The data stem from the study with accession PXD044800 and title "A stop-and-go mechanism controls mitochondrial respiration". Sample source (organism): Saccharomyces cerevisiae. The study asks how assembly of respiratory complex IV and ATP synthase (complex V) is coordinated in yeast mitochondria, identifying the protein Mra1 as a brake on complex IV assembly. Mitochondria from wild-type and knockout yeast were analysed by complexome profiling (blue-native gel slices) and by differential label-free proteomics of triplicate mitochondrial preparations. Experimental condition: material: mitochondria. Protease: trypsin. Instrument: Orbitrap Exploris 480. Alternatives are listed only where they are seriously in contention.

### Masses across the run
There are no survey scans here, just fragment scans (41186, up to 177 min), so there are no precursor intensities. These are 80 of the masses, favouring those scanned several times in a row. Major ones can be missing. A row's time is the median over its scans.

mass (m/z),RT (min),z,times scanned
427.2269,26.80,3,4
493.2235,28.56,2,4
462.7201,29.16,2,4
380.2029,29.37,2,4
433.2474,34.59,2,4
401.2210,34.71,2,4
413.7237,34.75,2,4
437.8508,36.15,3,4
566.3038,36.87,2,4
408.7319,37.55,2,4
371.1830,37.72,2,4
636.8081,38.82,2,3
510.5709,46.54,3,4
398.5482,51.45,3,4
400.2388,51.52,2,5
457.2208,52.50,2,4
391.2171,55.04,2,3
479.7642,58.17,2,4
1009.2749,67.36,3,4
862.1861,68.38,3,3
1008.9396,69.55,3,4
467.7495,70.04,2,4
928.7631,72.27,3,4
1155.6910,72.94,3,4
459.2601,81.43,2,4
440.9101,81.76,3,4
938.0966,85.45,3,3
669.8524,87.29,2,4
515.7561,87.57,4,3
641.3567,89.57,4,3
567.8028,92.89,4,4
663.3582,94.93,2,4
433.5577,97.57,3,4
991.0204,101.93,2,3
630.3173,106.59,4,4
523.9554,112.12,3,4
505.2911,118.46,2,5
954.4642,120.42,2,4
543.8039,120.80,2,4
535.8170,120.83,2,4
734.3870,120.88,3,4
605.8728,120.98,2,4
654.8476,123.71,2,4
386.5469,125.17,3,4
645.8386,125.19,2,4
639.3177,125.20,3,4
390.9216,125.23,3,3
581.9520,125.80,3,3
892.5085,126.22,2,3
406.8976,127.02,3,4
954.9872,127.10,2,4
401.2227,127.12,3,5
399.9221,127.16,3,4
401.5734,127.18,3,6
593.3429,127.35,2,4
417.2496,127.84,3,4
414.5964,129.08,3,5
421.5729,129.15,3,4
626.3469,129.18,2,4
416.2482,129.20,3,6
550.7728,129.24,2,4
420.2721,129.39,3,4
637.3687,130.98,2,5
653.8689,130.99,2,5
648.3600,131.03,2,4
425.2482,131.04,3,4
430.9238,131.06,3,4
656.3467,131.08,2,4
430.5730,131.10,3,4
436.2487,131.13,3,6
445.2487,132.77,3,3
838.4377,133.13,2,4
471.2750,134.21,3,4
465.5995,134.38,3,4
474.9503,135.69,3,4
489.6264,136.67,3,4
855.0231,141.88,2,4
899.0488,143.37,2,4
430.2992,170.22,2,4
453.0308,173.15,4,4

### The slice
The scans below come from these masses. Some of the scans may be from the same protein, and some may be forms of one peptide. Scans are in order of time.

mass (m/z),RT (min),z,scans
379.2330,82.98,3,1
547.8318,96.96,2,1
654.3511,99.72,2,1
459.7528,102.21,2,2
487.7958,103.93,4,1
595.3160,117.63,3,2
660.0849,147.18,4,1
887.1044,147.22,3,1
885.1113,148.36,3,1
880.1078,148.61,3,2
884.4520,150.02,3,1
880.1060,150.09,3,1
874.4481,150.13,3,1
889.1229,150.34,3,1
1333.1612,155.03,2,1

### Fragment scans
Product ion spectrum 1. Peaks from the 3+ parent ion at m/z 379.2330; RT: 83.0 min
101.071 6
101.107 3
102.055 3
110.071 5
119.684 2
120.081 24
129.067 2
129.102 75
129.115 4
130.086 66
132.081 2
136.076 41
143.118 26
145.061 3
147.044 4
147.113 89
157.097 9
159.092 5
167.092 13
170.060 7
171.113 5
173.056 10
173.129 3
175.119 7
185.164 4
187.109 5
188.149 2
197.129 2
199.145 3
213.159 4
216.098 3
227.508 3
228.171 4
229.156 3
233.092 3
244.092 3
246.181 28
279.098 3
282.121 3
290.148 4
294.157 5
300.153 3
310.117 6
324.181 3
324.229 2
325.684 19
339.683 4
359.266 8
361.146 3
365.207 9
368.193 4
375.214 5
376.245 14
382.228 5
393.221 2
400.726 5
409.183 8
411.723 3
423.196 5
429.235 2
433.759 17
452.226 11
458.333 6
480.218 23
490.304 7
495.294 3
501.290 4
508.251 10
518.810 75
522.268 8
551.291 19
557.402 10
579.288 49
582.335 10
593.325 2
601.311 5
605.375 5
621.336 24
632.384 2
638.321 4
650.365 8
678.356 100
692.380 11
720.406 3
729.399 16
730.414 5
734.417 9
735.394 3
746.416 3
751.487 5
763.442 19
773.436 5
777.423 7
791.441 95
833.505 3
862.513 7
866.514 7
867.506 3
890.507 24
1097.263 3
Explained peaks:
b6+: 678.356
y1+: 147.113
a2+: 129.102
y9++: 518.810
y1-NH3+: 130.086
b5+: 579.288
y2+: 246.181
internal GL-CO: 143.118
b8+: 890.507
internal GLDH(+57.02): 480.218
a5+: 551.291
y7++: 433.759
y6++: 376.245
internal DH(+57.02)VV: 508.251
y5+: 557.402
b2+: 157.097
y3+: 359.266
a6+: 650.365
internal DH(+57.02)V: 409.183
internal LDH(+57.02)V: 522.268
b7+: 777.423
y8++: 490.304
y7+: 866.514
a8+: 862.513
y4+: 458.333
internal DH(+57.02): 310.117
imm H: 110.071
internal GL: 171.113
internal H(+57.02)V: 294.157
y6+: 751.487
internal LDH(+57.02): 423.196
internal VL-CO: 185.164
b6++: 339.683
b5++: 290.148
internal VL: 213.159
y2-H2O+: 228.171
internal VV: 199.145
imm K: 101.107
b9++: 495.294
y2-NH3+: 229.156
internal DH(+57.02)-CO: 282.121
internal H(+57.02)VV: 393.221
Best candidate: VGLDH(+57.02)VVLVK (prob. 90%)
From: Probable 2-methylcitrate dehydratase (PDH1, Q12428)

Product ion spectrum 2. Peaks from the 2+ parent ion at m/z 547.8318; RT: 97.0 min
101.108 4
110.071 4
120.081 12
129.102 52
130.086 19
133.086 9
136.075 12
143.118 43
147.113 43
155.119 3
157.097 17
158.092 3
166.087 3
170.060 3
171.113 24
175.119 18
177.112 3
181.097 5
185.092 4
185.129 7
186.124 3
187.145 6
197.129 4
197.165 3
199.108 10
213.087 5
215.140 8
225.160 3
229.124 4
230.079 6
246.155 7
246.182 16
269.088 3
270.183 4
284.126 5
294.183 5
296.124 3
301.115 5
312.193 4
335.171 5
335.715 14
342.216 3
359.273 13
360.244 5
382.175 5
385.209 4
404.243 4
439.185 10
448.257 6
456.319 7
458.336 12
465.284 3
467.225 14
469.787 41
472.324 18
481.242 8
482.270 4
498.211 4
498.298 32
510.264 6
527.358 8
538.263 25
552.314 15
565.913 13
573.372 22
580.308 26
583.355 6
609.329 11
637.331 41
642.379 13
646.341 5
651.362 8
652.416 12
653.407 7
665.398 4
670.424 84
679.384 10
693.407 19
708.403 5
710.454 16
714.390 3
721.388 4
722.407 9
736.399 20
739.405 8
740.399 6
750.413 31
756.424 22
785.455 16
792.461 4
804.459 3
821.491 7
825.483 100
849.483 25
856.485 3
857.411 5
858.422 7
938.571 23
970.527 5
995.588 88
Relative to scan 1, this peptide measures about 41.03 Da lighter. The peaks in common include scan 1's b2+, y1+, y2+ and y4+. Shifted by that mass: scan 1's b5+ to 538.263, b6+ to 637.331, b7+ to 736.399, b8+ to 849.483, y6+ to 710.454.
Explained peaks:
y7+: 825.483
y9+: 995.588
a2+: 129.102
internal GL-CO: 143.118
y1+: 147.113
b6+: 637.331
y8++: 469.787
y9++: 498.298
b5+: 538.263
b8+: 849.483
internal GL: 171.113
y8+: 938.571
b7+: 736.399
y1-NH3+: 130.086
b2+: 157.097
y6+: 710.454
y2+: 246.182
internal DH(+15.99)VV: 467.225
y4+: 458.336
internal LDH(+15.99)V: 481.242
a8+: 821.491
a5+: 510.264
a7+: 708.403
internal LDH(+15.99): 382.175
imm H: 110.071
b3+: 270.183
imm K: 101.108
y7-H2O++: 404.243
b4+: 385.209
internal H(+15.99)VVL: 465.284
internal DH(+15.99): 269.088
Best candidate: VGLDH(+15.99)VVLVK (prob. 90%)
From: Probable 2-methylcitrate dehydratase (PDH1, Q12428)

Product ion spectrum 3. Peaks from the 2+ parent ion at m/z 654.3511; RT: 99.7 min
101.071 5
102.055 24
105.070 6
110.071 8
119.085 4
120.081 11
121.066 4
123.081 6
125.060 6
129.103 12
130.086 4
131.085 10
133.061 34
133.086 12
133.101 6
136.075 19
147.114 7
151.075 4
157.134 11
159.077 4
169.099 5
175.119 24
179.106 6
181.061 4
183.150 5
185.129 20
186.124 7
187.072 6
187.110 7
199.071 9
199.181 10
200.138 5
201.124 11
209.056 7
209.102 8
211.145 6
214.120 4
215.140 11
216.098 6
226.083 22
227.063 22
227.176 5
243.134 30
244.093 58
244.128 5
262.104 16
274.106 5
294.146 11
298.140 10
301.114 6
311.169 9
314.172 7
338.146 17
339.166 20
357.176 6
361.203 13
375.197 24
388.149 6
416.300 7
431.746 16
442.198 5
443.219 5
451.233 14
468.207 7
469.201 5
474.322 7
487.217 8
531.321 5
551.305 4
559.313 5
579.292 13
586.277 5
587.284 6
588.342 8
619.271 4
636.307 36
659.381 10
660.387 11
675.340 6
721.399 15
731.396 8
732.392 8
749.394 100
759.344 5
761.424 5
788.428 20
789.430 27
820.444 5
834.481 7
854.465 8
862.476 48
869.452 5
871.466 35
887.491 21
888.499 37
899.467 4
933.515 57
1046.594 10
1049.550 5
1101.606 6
Explained peaks:
b7+: 749.394
y2-H2O+: 244.093
b9+: 933.515
b8+: 862.476
b6+: 636.307
y1+: 133.061
b7++: 375.197
imm E: 102.055
b3+: 338.146
y2+: 262.104
b8++: 431.746
a7+: 721.399
b4+: 451.233
b5+: 579.292
b10+: 1046.594
b2+: 209.102
b7-H2O+: 731.396
imm H: 110.071
internal ALE: 314.172
a8+: 834.481
y3-H2O+: 357.176
imm Q: 101.071
y5+: 559.313
Best candidate: AHEIQGIIALEN (prob. 99%)
From: Probable 2-methylcitrate dehydratase (PDH1, Q12428)

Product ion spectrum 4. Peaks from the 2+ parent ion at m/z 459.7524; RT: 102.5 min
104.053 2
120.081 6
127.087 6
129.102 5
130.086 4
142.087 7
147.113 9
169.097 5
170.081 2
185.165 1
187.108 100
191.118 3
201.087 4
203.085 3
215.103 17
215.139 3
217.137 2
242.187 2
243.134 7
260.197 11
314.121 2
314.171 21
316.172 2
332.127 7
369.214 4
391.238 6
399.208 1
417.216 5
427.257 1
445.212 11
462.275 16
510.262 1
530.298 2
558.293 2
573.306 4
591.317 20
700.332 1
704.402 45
Explained peaks:
a2+: 187.108
y6+: 704.402
internal LEA: 314.171
y5+: 591.317
b2+: 215.103
y4+: 462.275
y2+: 260.197
internal LEAM: 445.212
y1+: 147.113
internal LE: 243.134
internal EAM: 332.127
y3+: 391.238
y1-H2O+: 129.102
y5-H2O+: 573.306
internal EA: 201.087
y1-NH3+: 130.086
internal LE-CO: 215.139
internal AM: 203.085
imm M: 104.053
y2-H2O+: 242.187
internal AMI: 316.172
Best candidate: DVLEAMIK (prob. 99%)
From: Probable 2-methylcitrate dehydratase (PDH1, Q12428)

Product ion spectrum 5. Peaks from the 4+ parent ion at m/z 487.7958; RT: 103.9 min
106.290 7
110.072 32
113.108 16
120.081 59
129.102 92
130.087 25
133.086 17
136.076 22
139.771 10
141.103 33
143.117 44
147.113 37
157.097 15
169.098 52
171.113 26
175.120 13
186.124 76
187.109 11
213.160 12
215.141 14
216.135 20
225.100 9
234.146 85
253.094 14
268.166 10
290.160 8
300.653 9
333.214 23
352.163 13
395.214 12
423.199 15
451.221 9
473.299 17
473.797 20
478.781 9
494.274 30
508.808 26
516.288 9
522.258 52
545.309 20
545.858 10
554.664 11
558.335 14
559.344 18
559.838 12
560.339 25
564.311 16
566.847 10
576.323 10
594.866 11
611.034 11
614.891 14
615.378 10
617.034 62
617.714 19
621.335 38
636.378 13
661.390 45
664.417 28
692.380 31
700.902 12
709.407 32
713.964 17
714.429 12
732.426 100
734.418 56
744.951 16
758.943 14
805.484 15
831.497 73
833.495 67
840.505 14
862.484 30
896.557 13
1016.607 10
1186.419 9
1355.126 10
Explained peaks:
y8+: 732.426
a2+: 129.102
y2+: 234.146
y9+: 831.497
b8+: 833.495
y18+++: 617.034
internal VS-H2O: 169.098
b5+: 522.258
y7+: 661.390
internal GL-CO: 143.117
b6+: 621.335
y1+: 147.113
imm H: 110.072
a5+: 494.274
y13++: 664.417
y10++: 508.808
internal GL: 171.113
y6+: 560.339
y1-NH3+: 130.087
y3+: 333.214
y2-H2O+: 216.135
b10++: 559.344
y14++: 713.964
internal GLDH: 423.199
b2+: 157.097
y12++: 614.891
y11++: 558.335
b15++: 758.943
internal DH: 253.094
internal DHV: 352.163
internal VL: 213.160
internal VS: 187.109
y10+: 1016.607
internal DH-CO: 225.100
Best candidate: VGLDHVVLVK(+57.02)VATAGVVSK (prob. 90%)
From: Probable 2-methylcitrate dehydratase (PDH1, Q12428)

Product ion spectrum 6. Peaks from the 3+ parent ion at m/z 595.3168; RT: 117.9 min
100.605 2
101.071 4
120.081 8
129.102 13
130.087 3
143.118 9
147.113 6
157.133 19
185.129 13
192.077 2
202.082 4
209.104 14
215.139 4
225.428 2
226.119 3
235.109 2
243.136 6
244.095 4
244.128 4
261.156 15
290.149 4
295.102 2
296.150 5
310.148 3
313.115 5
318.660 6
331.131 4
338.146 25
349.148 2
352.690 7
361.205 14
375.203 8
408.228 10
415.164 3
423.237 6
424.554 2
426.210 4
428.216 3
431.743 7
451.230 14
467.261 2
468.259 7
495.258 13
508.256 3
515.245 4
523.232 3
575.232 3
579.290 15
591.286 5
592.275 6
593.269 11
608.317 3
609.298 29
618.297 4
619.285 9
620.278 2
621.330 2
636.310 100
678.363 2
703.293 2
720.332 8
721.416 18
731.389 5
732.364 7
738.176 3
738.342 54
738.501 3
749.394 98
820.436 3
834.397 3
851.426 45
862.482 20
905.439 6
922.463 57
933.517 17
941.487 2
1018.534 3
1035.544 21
Relative to scan 3, this peptide measures about 476.24 Da heavier. Recurring here: that scan's b4+, b5+, b6+, b7+, b7++, b8+, b8++ and b9+. Shifted by that mass: that scan's y1+ to 609.298 (y5+ here), y2+ to 738.342 (y6+ here), y5+ to 1035.544 (y9+ here).
Explained peaks:
b6+: 636.310
b7+: 749.394
y8+: 922.463
y6+: 738.342
y7+: 851.426
y5+: 609.298
b3+: 338.146
y9+: 1035.544
b8+: 862.482
internal IA-CO: 157.133
b9+: 933.517
b5+: 579.290
y2+: 261.156
b4+: 451.230
b2+: 209.104
internal IA: 185.129
y1-H2O+: 129.102
y4+: 495.258
y3+: 408.228
b6-NH3+: 619.285
b7++: 375.203
imm F: 120.081
y6-H2O+: 720.332
b7-NH3+: 732.364
b8++: 431.743
internal EI: 243.136
y5-NH3+: 592.275
b6++: 318.660
y1+: 147.113
y8-NH3+: 905.439
a4+: 423.237
y5-H2O++: 296.150
b7-H2O+: 731.389
y5-H2O+: 591.286
b5++: 290.149
internal NS: 202.082
y2-NH3+: 244.128
internal EI-CO: 215.139
imm Q: 101.071
b6-H2O+: 618.297
internal EN: 244.095
a6+: 608.317
internal HEIQ: 508.256
a3+: 310.148
y7-NH3+: 834.397
b4++: 226.119
internal EIQG: 428.216
y1-NH3+: 130.087
b9++: 467.261
internal NSF: 349.148
internal SF: 235.109
Best candidate: AHEIQGIIALENSFNK (prob. 99%)
From: Probable 2-methylcitrate dehydratase (PDH1, Q12428)

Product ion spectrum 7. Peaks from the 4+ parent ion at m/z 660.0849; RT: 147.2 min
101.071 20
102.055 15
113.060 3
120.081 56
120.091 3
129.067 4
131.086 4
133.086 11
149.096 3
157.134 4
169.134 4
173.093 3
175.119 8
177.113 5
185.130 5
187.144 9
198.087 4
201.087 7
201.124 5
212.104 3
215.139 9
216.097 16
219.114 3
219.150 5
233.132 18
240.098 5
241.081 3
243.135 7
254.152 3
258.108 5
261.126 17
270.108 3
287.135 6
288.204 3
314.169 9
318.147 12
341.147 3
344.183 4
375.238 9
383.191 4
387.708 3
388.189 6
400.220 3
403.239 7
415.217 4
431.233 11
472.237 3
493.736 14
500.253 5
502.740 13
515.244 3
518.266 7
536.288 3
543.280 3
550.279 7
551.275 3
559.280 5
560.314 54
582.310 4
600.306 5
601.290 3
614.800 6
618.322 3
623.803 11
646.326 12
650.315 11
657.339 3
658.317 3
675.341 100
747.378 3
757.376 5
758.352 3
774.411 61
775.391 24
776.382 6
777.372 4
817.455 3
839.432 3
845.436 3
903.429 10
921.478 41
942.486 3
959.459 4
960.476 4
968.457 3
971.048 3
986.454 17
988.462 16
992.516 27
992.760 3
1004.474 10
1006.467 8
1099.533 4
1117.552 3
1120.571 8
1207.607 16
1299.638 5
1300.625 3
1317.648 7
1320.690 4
Explained peaks:
y6+: 675.341
y7+: 774.411
imm F: 120.081
y5+: 560.314
y8+: 921.478
y9+: 992.516
imm Q: 101.071
a2+: 233.132
b2+: 261.126
b9-H2O+: 986.454
y11+: 1207.607
internal SQ: 216.097
imm E: 102.055
b3+: 318.147
b6+: 646.326
b4+: 431.233
b8+: 903.429
b9+: 1004.474
internal TI: 215.139
y3+: 375.238
internal TI-CO: 187.144
internal IEA: 314.169
y1+: 175.119
y10+: 1120.571
internal IE: 243.135
a4+: 403.239
b5+: 518.266
internal EA: 201.087
b12+: 1317.648
internal SQA: 287.135
y7-NH3+: 757.376
b12-H2O+: 1299.638
b5-H2O+: 500.253
internal QE: 258.108
internal QE-H2O: 240.098
internal AL: 185.130
internal LS: 201.124
internal TIE: 344.183
internal SQ-H2O: 198.087
internal TIEA: 415.217
internal AL-CO: 157.134
b10-H2O+: 1099.533
y12+: 1320.690
internal AF: 219.114
y6-H2O+: 657.339
internal ALSQ: 400.220
internal EA-CO: 173.093
b10+: 1117.552
y2+: 288.204
y6-NH3+: 658.317
y7++: 387.708
b3-CH4SO+: 254.152
b12-NH3+: 1300.625
internal EQTI: 472.237
Best candidate: M(+15.99)LGLSQEQTIEALSQAFVDGQSLR (prob. 99%)
From: Probable 2-methylcitrate dehydratase (PDH1, Q12428)

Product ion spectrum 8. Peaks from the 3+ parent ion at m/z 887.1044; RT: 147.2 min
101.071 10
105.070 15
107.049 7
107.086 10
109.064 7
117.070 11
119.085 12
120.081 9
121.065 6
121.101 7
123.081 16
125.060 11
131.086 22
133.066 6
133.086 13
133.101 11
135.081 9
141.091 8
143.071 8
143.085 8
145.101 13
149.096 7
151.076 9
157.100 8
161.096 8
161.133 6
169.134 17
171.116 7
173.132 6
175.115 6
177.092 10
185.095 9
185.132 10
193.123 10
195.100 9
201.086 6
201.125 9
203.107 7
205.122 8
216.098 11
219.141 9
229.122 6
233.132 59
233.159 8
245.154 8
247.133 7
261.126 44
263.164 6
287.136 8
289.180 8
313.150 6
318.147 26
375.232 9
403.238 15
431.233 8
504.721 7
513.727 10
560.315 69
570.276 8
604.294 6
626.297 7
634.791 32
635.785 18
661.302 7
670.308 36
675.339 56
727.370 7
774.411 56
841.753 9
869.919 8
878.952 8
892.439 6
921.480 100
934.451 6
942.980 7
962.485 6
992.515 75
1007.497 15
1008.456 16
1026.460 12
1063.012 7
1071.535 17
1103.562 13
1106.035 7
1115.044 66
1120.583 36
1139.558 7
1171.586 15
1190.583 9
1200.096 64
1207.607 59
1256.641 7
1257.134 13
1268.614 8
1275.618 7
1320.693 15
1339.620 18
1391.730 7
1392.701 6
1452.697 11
Explained peaks: none
Best candidate: no reliable match

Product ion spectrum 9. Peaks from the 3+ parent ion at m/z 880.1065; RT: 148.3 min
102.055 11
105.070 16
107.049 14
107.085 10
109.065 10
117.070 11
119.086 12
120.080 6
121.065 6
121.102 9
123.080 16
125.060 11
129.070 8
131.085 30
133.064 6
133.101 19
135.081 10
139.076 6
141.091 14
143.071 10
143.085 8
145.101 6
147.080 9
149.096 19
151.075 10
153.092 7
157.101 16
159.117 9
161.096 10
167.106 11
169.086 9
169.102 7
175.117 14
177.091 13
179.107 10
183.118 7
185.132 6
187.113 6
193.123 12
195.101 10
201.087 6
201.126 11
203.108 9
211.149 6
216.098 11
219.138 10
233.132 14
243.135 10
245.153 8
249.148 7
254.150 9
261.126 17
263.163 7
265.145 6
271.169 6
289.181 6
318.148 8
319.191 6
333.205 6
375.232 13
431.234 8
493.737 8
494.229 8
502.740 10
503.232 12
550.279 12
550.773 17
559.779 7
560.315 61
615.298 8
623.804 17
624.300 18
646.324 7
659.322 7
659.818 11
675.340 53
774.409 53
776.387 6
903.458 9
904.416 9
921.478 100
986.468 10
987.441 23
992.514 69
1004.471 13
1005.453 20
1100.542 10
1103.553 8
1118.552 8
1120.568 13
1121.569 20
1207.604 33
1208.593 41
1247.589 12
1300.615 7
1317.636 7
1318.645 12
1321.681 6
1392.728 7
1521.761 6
Compared with scan 7, the neutral mass is about 0.99 Da heavier. The peaks in common include scan 7's b12+, y1+, y3+, y5+, y6+, y7+, y8+ and y9+. Moved by the same mass: scan 7's y10+ to 1121.569, y11+ to 1208.593, y12+ to 1321.681.
Explained peaks:
y8+: 921.478
y9+: 992.514
y5+: 560.315
y7+: 774.409
y6+: 675.340
y11+: 1208.593
b9-NH3+: 987.441
y10+: 1121.569
b2+: 261.126
a2+: 233.132
y1+: 175.117
b9+: 1004.471
y3+: 375.232
internal SQ: 216.098
imm E: 102.055
b9-H2O+: 986.468
internal IE: 243.135
b10-NH3+: 1100.542
b3-CH4SO+: 254.150
y8-H2O+: 903.458
b4+: 431.234
y10-H2O+: 1103.553
b3+: 318.148
b12-NH3+: 1300.615
y13+: 1392.728
b6+: 646.324
b12+: 1317.636
y12+: 1321.681
internal EA: 201.087
imm F: 120.080
y14+: 1521.761
Best candidate: M(+15.99)LGLSQEQTIEALSQ(+0.98)AFVDGQSLR (prob. 90%)
From: Probable 2-methylcitrate dehydratase (PDH1, Q12428)

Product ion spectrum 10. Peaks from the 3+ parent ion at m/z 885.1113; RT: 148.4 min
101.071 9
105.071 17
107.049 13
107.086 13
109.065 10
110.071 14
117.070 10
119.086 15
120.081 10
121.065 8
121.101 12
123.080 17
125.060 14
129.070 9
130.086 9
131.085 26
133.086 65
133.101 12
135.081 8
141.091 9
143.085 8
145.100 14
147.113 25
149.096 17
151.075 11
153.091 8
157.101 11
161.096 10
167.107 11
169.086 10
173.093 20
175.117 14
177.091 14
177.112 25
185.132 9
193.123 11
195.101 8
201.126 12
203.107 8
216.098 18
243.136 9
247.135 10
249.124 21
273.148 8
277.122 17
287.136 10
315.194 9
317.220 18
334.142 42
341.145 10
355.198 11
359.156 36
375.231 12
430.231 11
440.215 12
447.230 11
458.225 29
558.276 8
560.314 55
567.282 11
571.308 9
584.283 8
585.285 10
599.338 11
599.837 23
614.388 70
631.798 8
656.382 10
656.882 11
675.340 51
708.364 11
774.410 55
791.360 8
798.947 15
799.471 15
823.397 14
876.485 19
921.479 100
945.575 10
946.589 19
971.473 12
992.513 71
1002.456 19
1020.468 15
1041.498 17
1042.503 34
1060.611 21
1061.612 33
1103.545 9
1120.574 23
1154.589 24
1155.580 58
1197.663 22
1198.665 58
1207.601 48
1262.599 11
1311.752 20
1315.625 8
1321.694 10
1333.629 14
Compared with scan 7, the neutral mass is about 16.00 Da heavier. The peaks in common include scan 7's y3+, y5+, y6+, y7+, y8+, y9+, y10+ and y11+. Shifted by that mass: scan 7's b2+ to 277.122, b3+ to 334.142, b4+ to 447.230, b9+ to 1020.468, b12+ to 1333.629.
Explained peaks:
y8+: 921.479
y9+: 992.513
y5+: 560.314
y7+: 774.410
y6+: 675.340
y11+: 1207.601
b3+: 334.142
internal EQT: 359.156
internal LSQE: 458.225
y10+: 1120.574
a2+: 249.124
b9-H2O+: 1002.456
b2+: 277.122
b9+: 1020.468
b12+: 1333.629
y1+: 175.117
y3+: 375.231
b4+: 447.230
b11+: 1262.599
imm F: 120.081
internal SQA: 287.136
internal EQT-H2O: 341.145
imm Q: 101.071
y10-NH3+: 1103.545
b7+: 791.360
b12-H2O+: 1315.625
Best candidate: M(+31.99)LGLSQEQTIEALSQAFVDGQSLR (prob. 85%)
From: Probable 2-methylcitrate dehydratase (PDH1, Q12428)

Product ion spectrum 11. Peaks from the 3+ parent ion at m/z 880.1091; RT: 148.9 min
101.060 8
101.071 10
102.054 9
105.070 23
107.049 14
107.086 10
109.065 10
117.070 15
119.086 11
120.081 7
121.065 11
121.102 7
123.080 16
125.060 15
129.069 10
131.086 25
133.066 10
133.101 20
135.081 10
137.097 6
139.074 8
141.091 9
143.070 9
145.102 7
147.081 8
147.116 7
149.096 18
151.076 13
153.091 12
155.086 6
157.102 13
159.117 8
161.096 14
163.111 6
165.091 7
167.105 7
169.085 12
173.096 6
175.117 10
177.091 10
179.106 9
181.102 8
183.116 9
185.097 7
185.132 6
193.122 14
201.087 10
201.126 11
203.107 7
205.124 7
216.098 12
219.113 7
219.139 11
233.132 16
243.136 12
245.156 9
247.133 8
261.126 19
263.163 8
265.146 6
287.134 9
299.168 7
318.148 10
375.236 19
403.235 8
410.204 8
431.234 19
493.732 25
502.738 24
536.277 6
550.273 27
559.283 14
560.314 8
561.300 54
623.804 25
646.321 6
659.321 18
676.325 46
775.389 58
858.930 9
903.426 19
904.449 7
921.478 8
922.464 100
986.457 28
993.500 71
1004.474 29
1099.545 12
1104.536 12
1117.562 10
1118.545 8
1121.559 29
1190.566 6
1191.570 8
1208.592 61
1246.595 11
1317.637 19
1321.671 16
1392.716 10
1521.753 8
Same precursor as scan 9. A modification may sit on another residue here, which would move the fragments between the two sites. Shared peaks include scan 9's b12+, y1+, y3+, y10+, y11+, y12+, y13+ and y14+.
Explained peaks:
y8+: 922.464
y9+: 993.500
y11+: 1208.592
y7+: 775.389
y5+: 561.300
y6+: 676.325
b9+: 1004.474
y10+: 1121.559
b9-H2O+: 986.457
y3+: 375.236
b12+: 1317.637
b2+: 261.126
b8+: 903.426
b4+: 431.234
a2+: 233.132
y12+: 1321.671
y20++: 1104.536
internal SQ: 216.098
b10-H2O+: 1099.545
internal IE: 243.136
b11+: 1246.595
y13+: 1392.716
imm Q: 101.071
b3+: 318.148
internal EA: 201.087
y1+: 175.117
b10+: 1117.562
internal SQA: 287.134
imm E: 102.054
y11-NH3+: 1191.570
a4+: 403.235
y14+: 1521.753
imm F: 120.081
internal AF: 219.113
y8-H2O+: 904.449
y11-H2O+: 1190.566
b6+: 646.321
Best candidate: M(+15.99)LGLSQEQTIEALSQAFVDGQ(+0.98)SLR (prob. 95%)
From: Probable 2-methylcitrate dehydratase (PDH1, Q12428)

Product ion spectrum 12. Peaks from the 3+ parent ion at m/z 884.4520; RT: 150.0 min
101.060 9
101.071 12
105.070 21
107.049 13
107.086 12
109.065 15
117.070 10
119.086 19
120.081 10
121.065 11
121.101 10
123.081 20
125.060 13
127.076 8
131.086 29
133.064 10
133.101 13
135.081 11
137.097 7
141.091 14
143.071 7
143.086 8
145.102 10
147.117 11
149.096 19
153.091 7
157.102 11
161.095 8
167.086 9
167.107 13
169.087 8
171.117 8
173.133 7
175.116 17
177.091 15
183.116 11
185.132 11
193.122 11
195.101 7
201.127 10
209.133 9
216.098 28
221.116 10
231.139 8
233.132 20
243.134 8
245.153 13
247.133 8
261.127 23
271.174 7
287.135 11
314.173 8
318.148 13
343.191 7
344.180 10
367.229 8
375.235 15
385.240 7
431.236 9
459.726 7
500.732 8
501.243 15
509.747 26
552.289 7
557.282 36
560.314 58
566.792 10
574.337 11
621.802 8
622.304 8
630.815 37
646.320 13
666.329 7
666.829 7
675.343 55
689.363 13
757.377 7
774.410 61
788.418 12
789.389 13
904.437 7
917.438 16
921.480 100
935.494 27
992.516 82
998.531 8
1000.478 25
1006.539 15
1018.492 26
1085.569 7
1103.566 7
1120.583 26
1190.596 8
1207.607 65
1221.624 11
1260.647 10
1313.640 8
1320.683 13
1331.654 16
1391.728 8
Relative to scan 7, this peptide measures about 14.02 Da heavier. Recurring here: that scan's y5+, y6+, y7+, y8+, y9+, y10+, y11+ and y12+. Moved by the same mass: that scan's b8+ to 917.438, b9+ to 1018.492, b12+ to 1331.654.
Explained peaks:
y8+: 921.480
y9+: 992.516
y11+: 1207.607
y7+: 774.410
y5+: 560.314
y6+: 675.343
internal SQ: 216.098
b9+: 1018.492
y10+: 1120.583
b9-H2O+: 1000.478
b2+: 261.127
a2+: 233.132
b12+: 1331.654
b8+: 917.438
y3+: 375.235
b3+: 318.148
b7+: 789.389
b6+: 646.320
y12+: 1320.683
imm Q: 101.071
internal SQA: 287.135
internal TIE: 344.180
imm F: 120.081
b4+: 431.236
b12-H2O+: 1313.640
internal IE: 243.134
y13+: 1391.728
internal IEA: 314.173
y2-NH3+: 271.174
y7-NH3+: 757.377
Best candidate: M(+15.99)LGLSQE(+14.02)QTIEALSQAFVDGQSLR (prob. 90%)
From: Probable 2-methylcitrate dehydratase (PDH1, Q12428)

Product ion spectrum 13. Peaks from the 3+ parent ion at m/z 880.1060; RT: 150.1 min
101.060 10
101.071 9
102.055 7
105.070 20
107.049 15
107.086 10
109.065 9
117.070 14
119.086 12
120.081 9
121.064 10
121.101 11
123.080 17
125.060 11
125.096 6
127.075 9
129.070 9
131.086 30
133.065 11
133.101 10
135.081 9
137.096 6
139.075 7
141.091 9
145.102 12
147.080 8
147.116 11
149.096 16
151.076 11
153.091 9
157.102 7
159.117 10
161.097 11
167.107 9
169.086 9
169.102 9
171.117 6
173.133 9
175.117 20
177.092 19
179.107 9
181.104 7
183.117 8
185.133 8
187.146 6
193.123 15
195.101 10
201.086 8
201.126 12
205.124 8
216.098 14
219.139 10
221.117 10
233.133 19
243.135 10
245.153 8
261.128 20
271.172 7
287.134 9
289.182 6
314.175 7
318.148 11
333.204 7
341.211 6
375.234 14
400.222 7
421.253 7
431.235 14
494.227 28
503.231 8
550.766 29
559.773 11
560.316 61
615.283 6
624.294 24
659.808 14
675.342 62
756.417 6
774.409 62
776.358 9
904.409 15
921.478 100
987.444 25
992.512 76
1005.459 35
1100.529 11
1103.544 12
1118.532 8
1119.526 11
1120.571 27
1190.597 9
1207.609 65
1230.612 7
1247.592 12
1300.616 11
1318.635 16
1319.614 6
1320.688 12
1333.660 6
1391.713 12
Same precursor as scan 9, but 2 min later. A modification may sit on another residue here, which would move the fragments between the two sites. The peaks in common include that scan's b4+, y1+, y3+, y5+, y6+, y7+, y8+ and y9+.
Explained peaks:
y8+: 921.478
y9+: 992.512
y11+: 1207.609
y6+: 675.342
y7+: 774.409
y5+: 560.316
b9+: 1005.459
y10+: 1120.571
b9-H2O+: 987.444
b2+: 261.128
y1+: 175.117
a2+: 233.133
b12+: 1318.635
b8+: 904.409
b4+: 431.235
y3+: 375.234
internal SQ: 216.098
y12+: 1320.688
y10-NH3+: 1103.544
y13+: 1391.713
b11+: 1247.592
b3+: 318.148
b10-H2O+: 1100.529
b12-H2O+: 1300.616
internal IE: 243.135
y11-NH3+: 1190.597
b7+: 776.358
imm Q: 101.071
internal SQA: 287.134
imm F: 120.081
internal EA: 201.086
b10+: 1118.532
imm E: 102.055
internal ALSQ: 400.222
y2-NH3+: 271.172
Best candidate: M(+15.99)LGLSQ(+0.98)EQTIEALSQAFVDGQSLR (prob. 85%); else M(+15.99)LGLSQEQ(+0.98)TIEALSQAFVDGQSLR (prob. 10%)
From: Probable 2-methylcitrate dehydratase (PDH1, Q12428)

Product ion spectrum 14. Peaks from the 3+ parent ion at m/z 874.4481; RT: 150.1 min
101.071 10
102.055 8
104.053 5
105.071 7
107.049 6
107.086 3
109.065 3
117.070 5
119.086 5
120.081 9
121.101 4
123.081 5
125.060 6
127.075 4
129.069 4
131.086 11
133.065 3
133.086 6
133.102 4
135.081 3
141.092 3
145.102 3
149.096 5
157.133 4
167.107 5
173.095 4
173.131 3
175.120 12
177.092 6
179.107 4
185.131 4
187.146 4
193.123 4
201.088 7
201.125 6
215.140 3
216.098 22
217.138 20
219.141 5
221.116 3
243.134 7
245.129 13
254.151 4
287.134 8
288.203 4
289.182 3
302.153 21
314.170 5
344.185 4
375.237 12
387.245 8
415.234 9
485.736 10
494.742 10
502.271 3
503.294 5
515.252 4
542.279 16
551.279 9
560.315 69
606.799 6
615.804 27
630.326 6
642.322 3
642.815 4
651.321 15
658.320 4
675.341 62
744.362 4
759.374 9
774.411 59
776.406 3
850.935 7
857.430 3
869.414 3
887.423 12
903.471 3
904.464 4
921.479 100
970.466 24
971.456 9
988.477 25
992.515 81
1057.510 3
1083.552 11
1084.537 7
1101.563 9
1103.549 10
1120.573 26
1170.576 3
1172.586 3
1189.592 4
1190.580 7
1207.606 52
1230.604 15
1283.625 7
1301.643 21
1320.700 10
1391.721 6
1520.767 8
Relative to scan 7, the neutral mass is about 15.99 Da lighter. Shared peaks include scan 7's y5+, y6+, y7+, y8+, y9+, y10+, y11+ and y12+. Shifted by that mass: scan 7's b3+ to 302.153, b4+ to 415.234, b5+ to 502.271, b6+ to 630.326, b8+ to 887.423.
Explained peaks:
y8+: 921.479
y9+: 992.515
y5+: 560.315
y6+: 675.341
y7+: 774.411
y11+: 1207.606
y10+: 1120.573
b9+: 988.477
b9-H2O+: 970.466
internal SQ: 216.098
b12+: 1301.643
b3+: 302.153
a2+: 217.138
b11+: 1230.604
b2+: 245.129
y3+: 375.237
y1+: 175.120
b8+: 887.423
b10-H2O+: 1083.552
y12+: 1320.700
y10-NH3+: 1103.549
imm Q: 101.071
b4+: 415.234
b7+: 759.374
b10+: 1101.563
b9-NH3+: 971.456
imm F: 120.081
internal SQA: 287.134
y14+: 1520.767
a4+: 387.245
imm E: 102.055
b12-H2O+: 1283.625
b10-NH3+: 1084.537
internal IE: 243.134
y11-NH3+: 1190.580
internal EA: 201.088
b6+: 630.326
internal LS: 201.125
y13+: 1391.721
imm M: 104.053
y4+: 503.294
internal IEA: 314.170
y2+: 288.203
internal TIE: 344.185
y6-NH3+: 658.320
y11-H2O+: 1189.592
internal TI-CO: 187.146
b8-H2O+: 869.414
internal TI: 215.140
y8-H2O+: 903.471
b5+: 502.271
Best candidate: MLGLSQEQTIEALSQAFVDGQSLR (prob. 99%)
From: Probable 2-methylcitrate dehydratase (PDH1, Q12428)

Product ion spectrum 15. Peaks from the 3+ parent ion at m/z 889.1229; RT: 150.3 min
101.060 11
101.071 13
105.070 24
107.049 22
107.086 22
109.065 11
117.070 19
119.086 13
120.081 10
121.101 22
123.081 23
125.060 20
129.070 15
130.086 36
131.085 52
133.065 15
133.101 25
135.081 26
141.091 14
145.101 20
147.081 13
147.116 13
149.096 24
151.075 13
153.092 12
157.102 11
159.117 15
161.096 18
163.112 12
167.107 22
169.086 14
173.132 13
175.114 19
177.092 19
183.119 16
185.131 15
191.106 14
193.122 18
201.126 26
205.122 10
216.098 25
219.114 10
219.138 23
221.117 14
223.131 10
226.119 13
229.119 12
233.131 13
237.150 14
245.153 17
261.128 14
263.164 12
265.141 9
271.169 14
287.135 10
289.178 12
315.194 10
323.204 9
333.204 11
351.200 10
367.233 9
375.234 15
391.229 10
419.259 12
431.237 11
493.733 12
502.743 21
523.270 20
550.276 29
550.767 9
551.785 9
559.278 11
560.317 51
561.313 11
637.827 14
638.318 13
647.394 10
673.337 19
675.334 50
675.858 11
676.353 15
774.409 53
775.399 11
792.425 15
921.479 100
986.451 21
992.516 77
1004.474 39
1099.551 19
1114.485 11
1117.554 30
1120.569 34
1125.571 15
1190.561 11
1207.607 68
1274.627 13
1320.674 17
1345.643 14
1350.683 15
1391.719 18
Explained peaks: none
Best candidate: unassigned

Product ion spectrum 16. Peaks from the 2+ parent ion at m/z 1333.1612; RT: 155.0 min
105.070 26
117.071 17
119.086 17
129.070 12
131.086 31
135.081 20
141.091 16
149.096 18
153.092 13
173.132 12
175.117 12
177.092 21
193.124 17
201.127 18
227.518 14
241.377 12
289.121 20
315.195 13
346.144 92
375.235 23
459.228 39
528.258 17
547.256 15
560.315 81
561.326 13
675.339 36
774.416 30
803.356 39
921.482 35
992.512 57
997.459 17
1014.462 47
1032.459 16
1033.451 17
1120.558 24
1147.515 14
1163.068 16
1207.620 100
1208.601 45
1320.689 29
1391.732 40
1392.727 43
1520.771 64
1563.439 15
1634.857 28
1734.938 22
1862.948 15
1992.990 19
Against scan 7, the neutral mass is about 28.00 Da heavier. Shared peaks include that scan's y5+, y6+, y7+, y8+, y9+, y10+, y11+ and y12+. Moved by the same mass: that scan's b2+ to 289.121, b3+ to 346.144, b4+ to 459.228, b9+ to 1032.459.
Explained peaks:
y11+: 1207.620
b3+: 346.144
y5+: 560.315
y14+: 1520.771
y9+: 992.512
b9-H2O+: 1014.462
y13+ isotope: 1392.727
y13+: 1391.732
b4+: 459.228
b7+: 803.356
y6+: 675.339
y8+: 921.482
y7+: 774.416
y12+: 1320.689
y10+: 1120.558
y3+: 375.235
b2+: 289.121
b5-H2O+: 528.258
b9+: 1032.459
y17+: 1862.948
y1+: 175.117
Best candidate: (+27.99)-M(+15.99)LGLSQEQTIEALSQAFVDGQSLR (prob. 90%)
From: Probable 2-methylcitrate dehydratase (PDH1, Q12428)

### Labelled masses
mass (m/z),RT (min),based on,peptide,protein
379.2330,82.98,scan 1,VGLDH(+57.02)VVLVK,PDH1
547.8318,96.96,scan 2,VGLDH(+15.99)VVLVK,PDH1
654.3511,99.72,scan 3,AHEIQGIIALEN,PDH1
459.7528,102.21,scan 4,DVLEAMIK,PDH1
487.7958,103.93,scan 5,VGLDHVVLVK(+57.02)VATAGVVSK,PDH1
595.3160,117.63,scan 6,AHEIQGIIALENSFNK,PDH1
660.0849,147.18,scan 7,M(+15.99)LGLSQEQTIEALSQAFVDGQSLR,PDH1
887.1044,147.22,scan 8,unassigned,-
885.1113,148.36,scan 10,M(+31.99)LGLSQEQTIEALSQAFVDGQSLR,PDH1
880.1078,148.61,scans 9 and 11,M(+15.99)LGLSQEQTIEALSQAFVDGQ(+0.98)SLR,PDH1
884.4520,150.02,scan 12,M(+15.99)LGLSQE(+14.02)QTIEALSQAFVDGQSLR,PDH1
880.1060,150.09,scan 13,M(+15.99)LGLSQ(+0.98)EQTIEALSQAFVDGQSLR (site uncertain),PDH1
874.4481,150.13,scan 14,MLGLSQEQTIEALSQAFVDGQSLR,PDH1
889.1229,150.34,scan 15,unassigned,-
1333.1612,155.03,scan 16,(+27.99)-M(+15.99)LGLSQEQTIEALSQAFVDGQSLR,PDH1

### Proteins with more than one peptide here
- Scans 1, 2, 3, 4, 5, 6, 7, 9, 10, 11, 12, 13, 14 and 16: 6 peptides of Probable 2-methylcitrate dehydratase (PDH1, Q12428). These scans cover residues 171-237 of its 516 residues.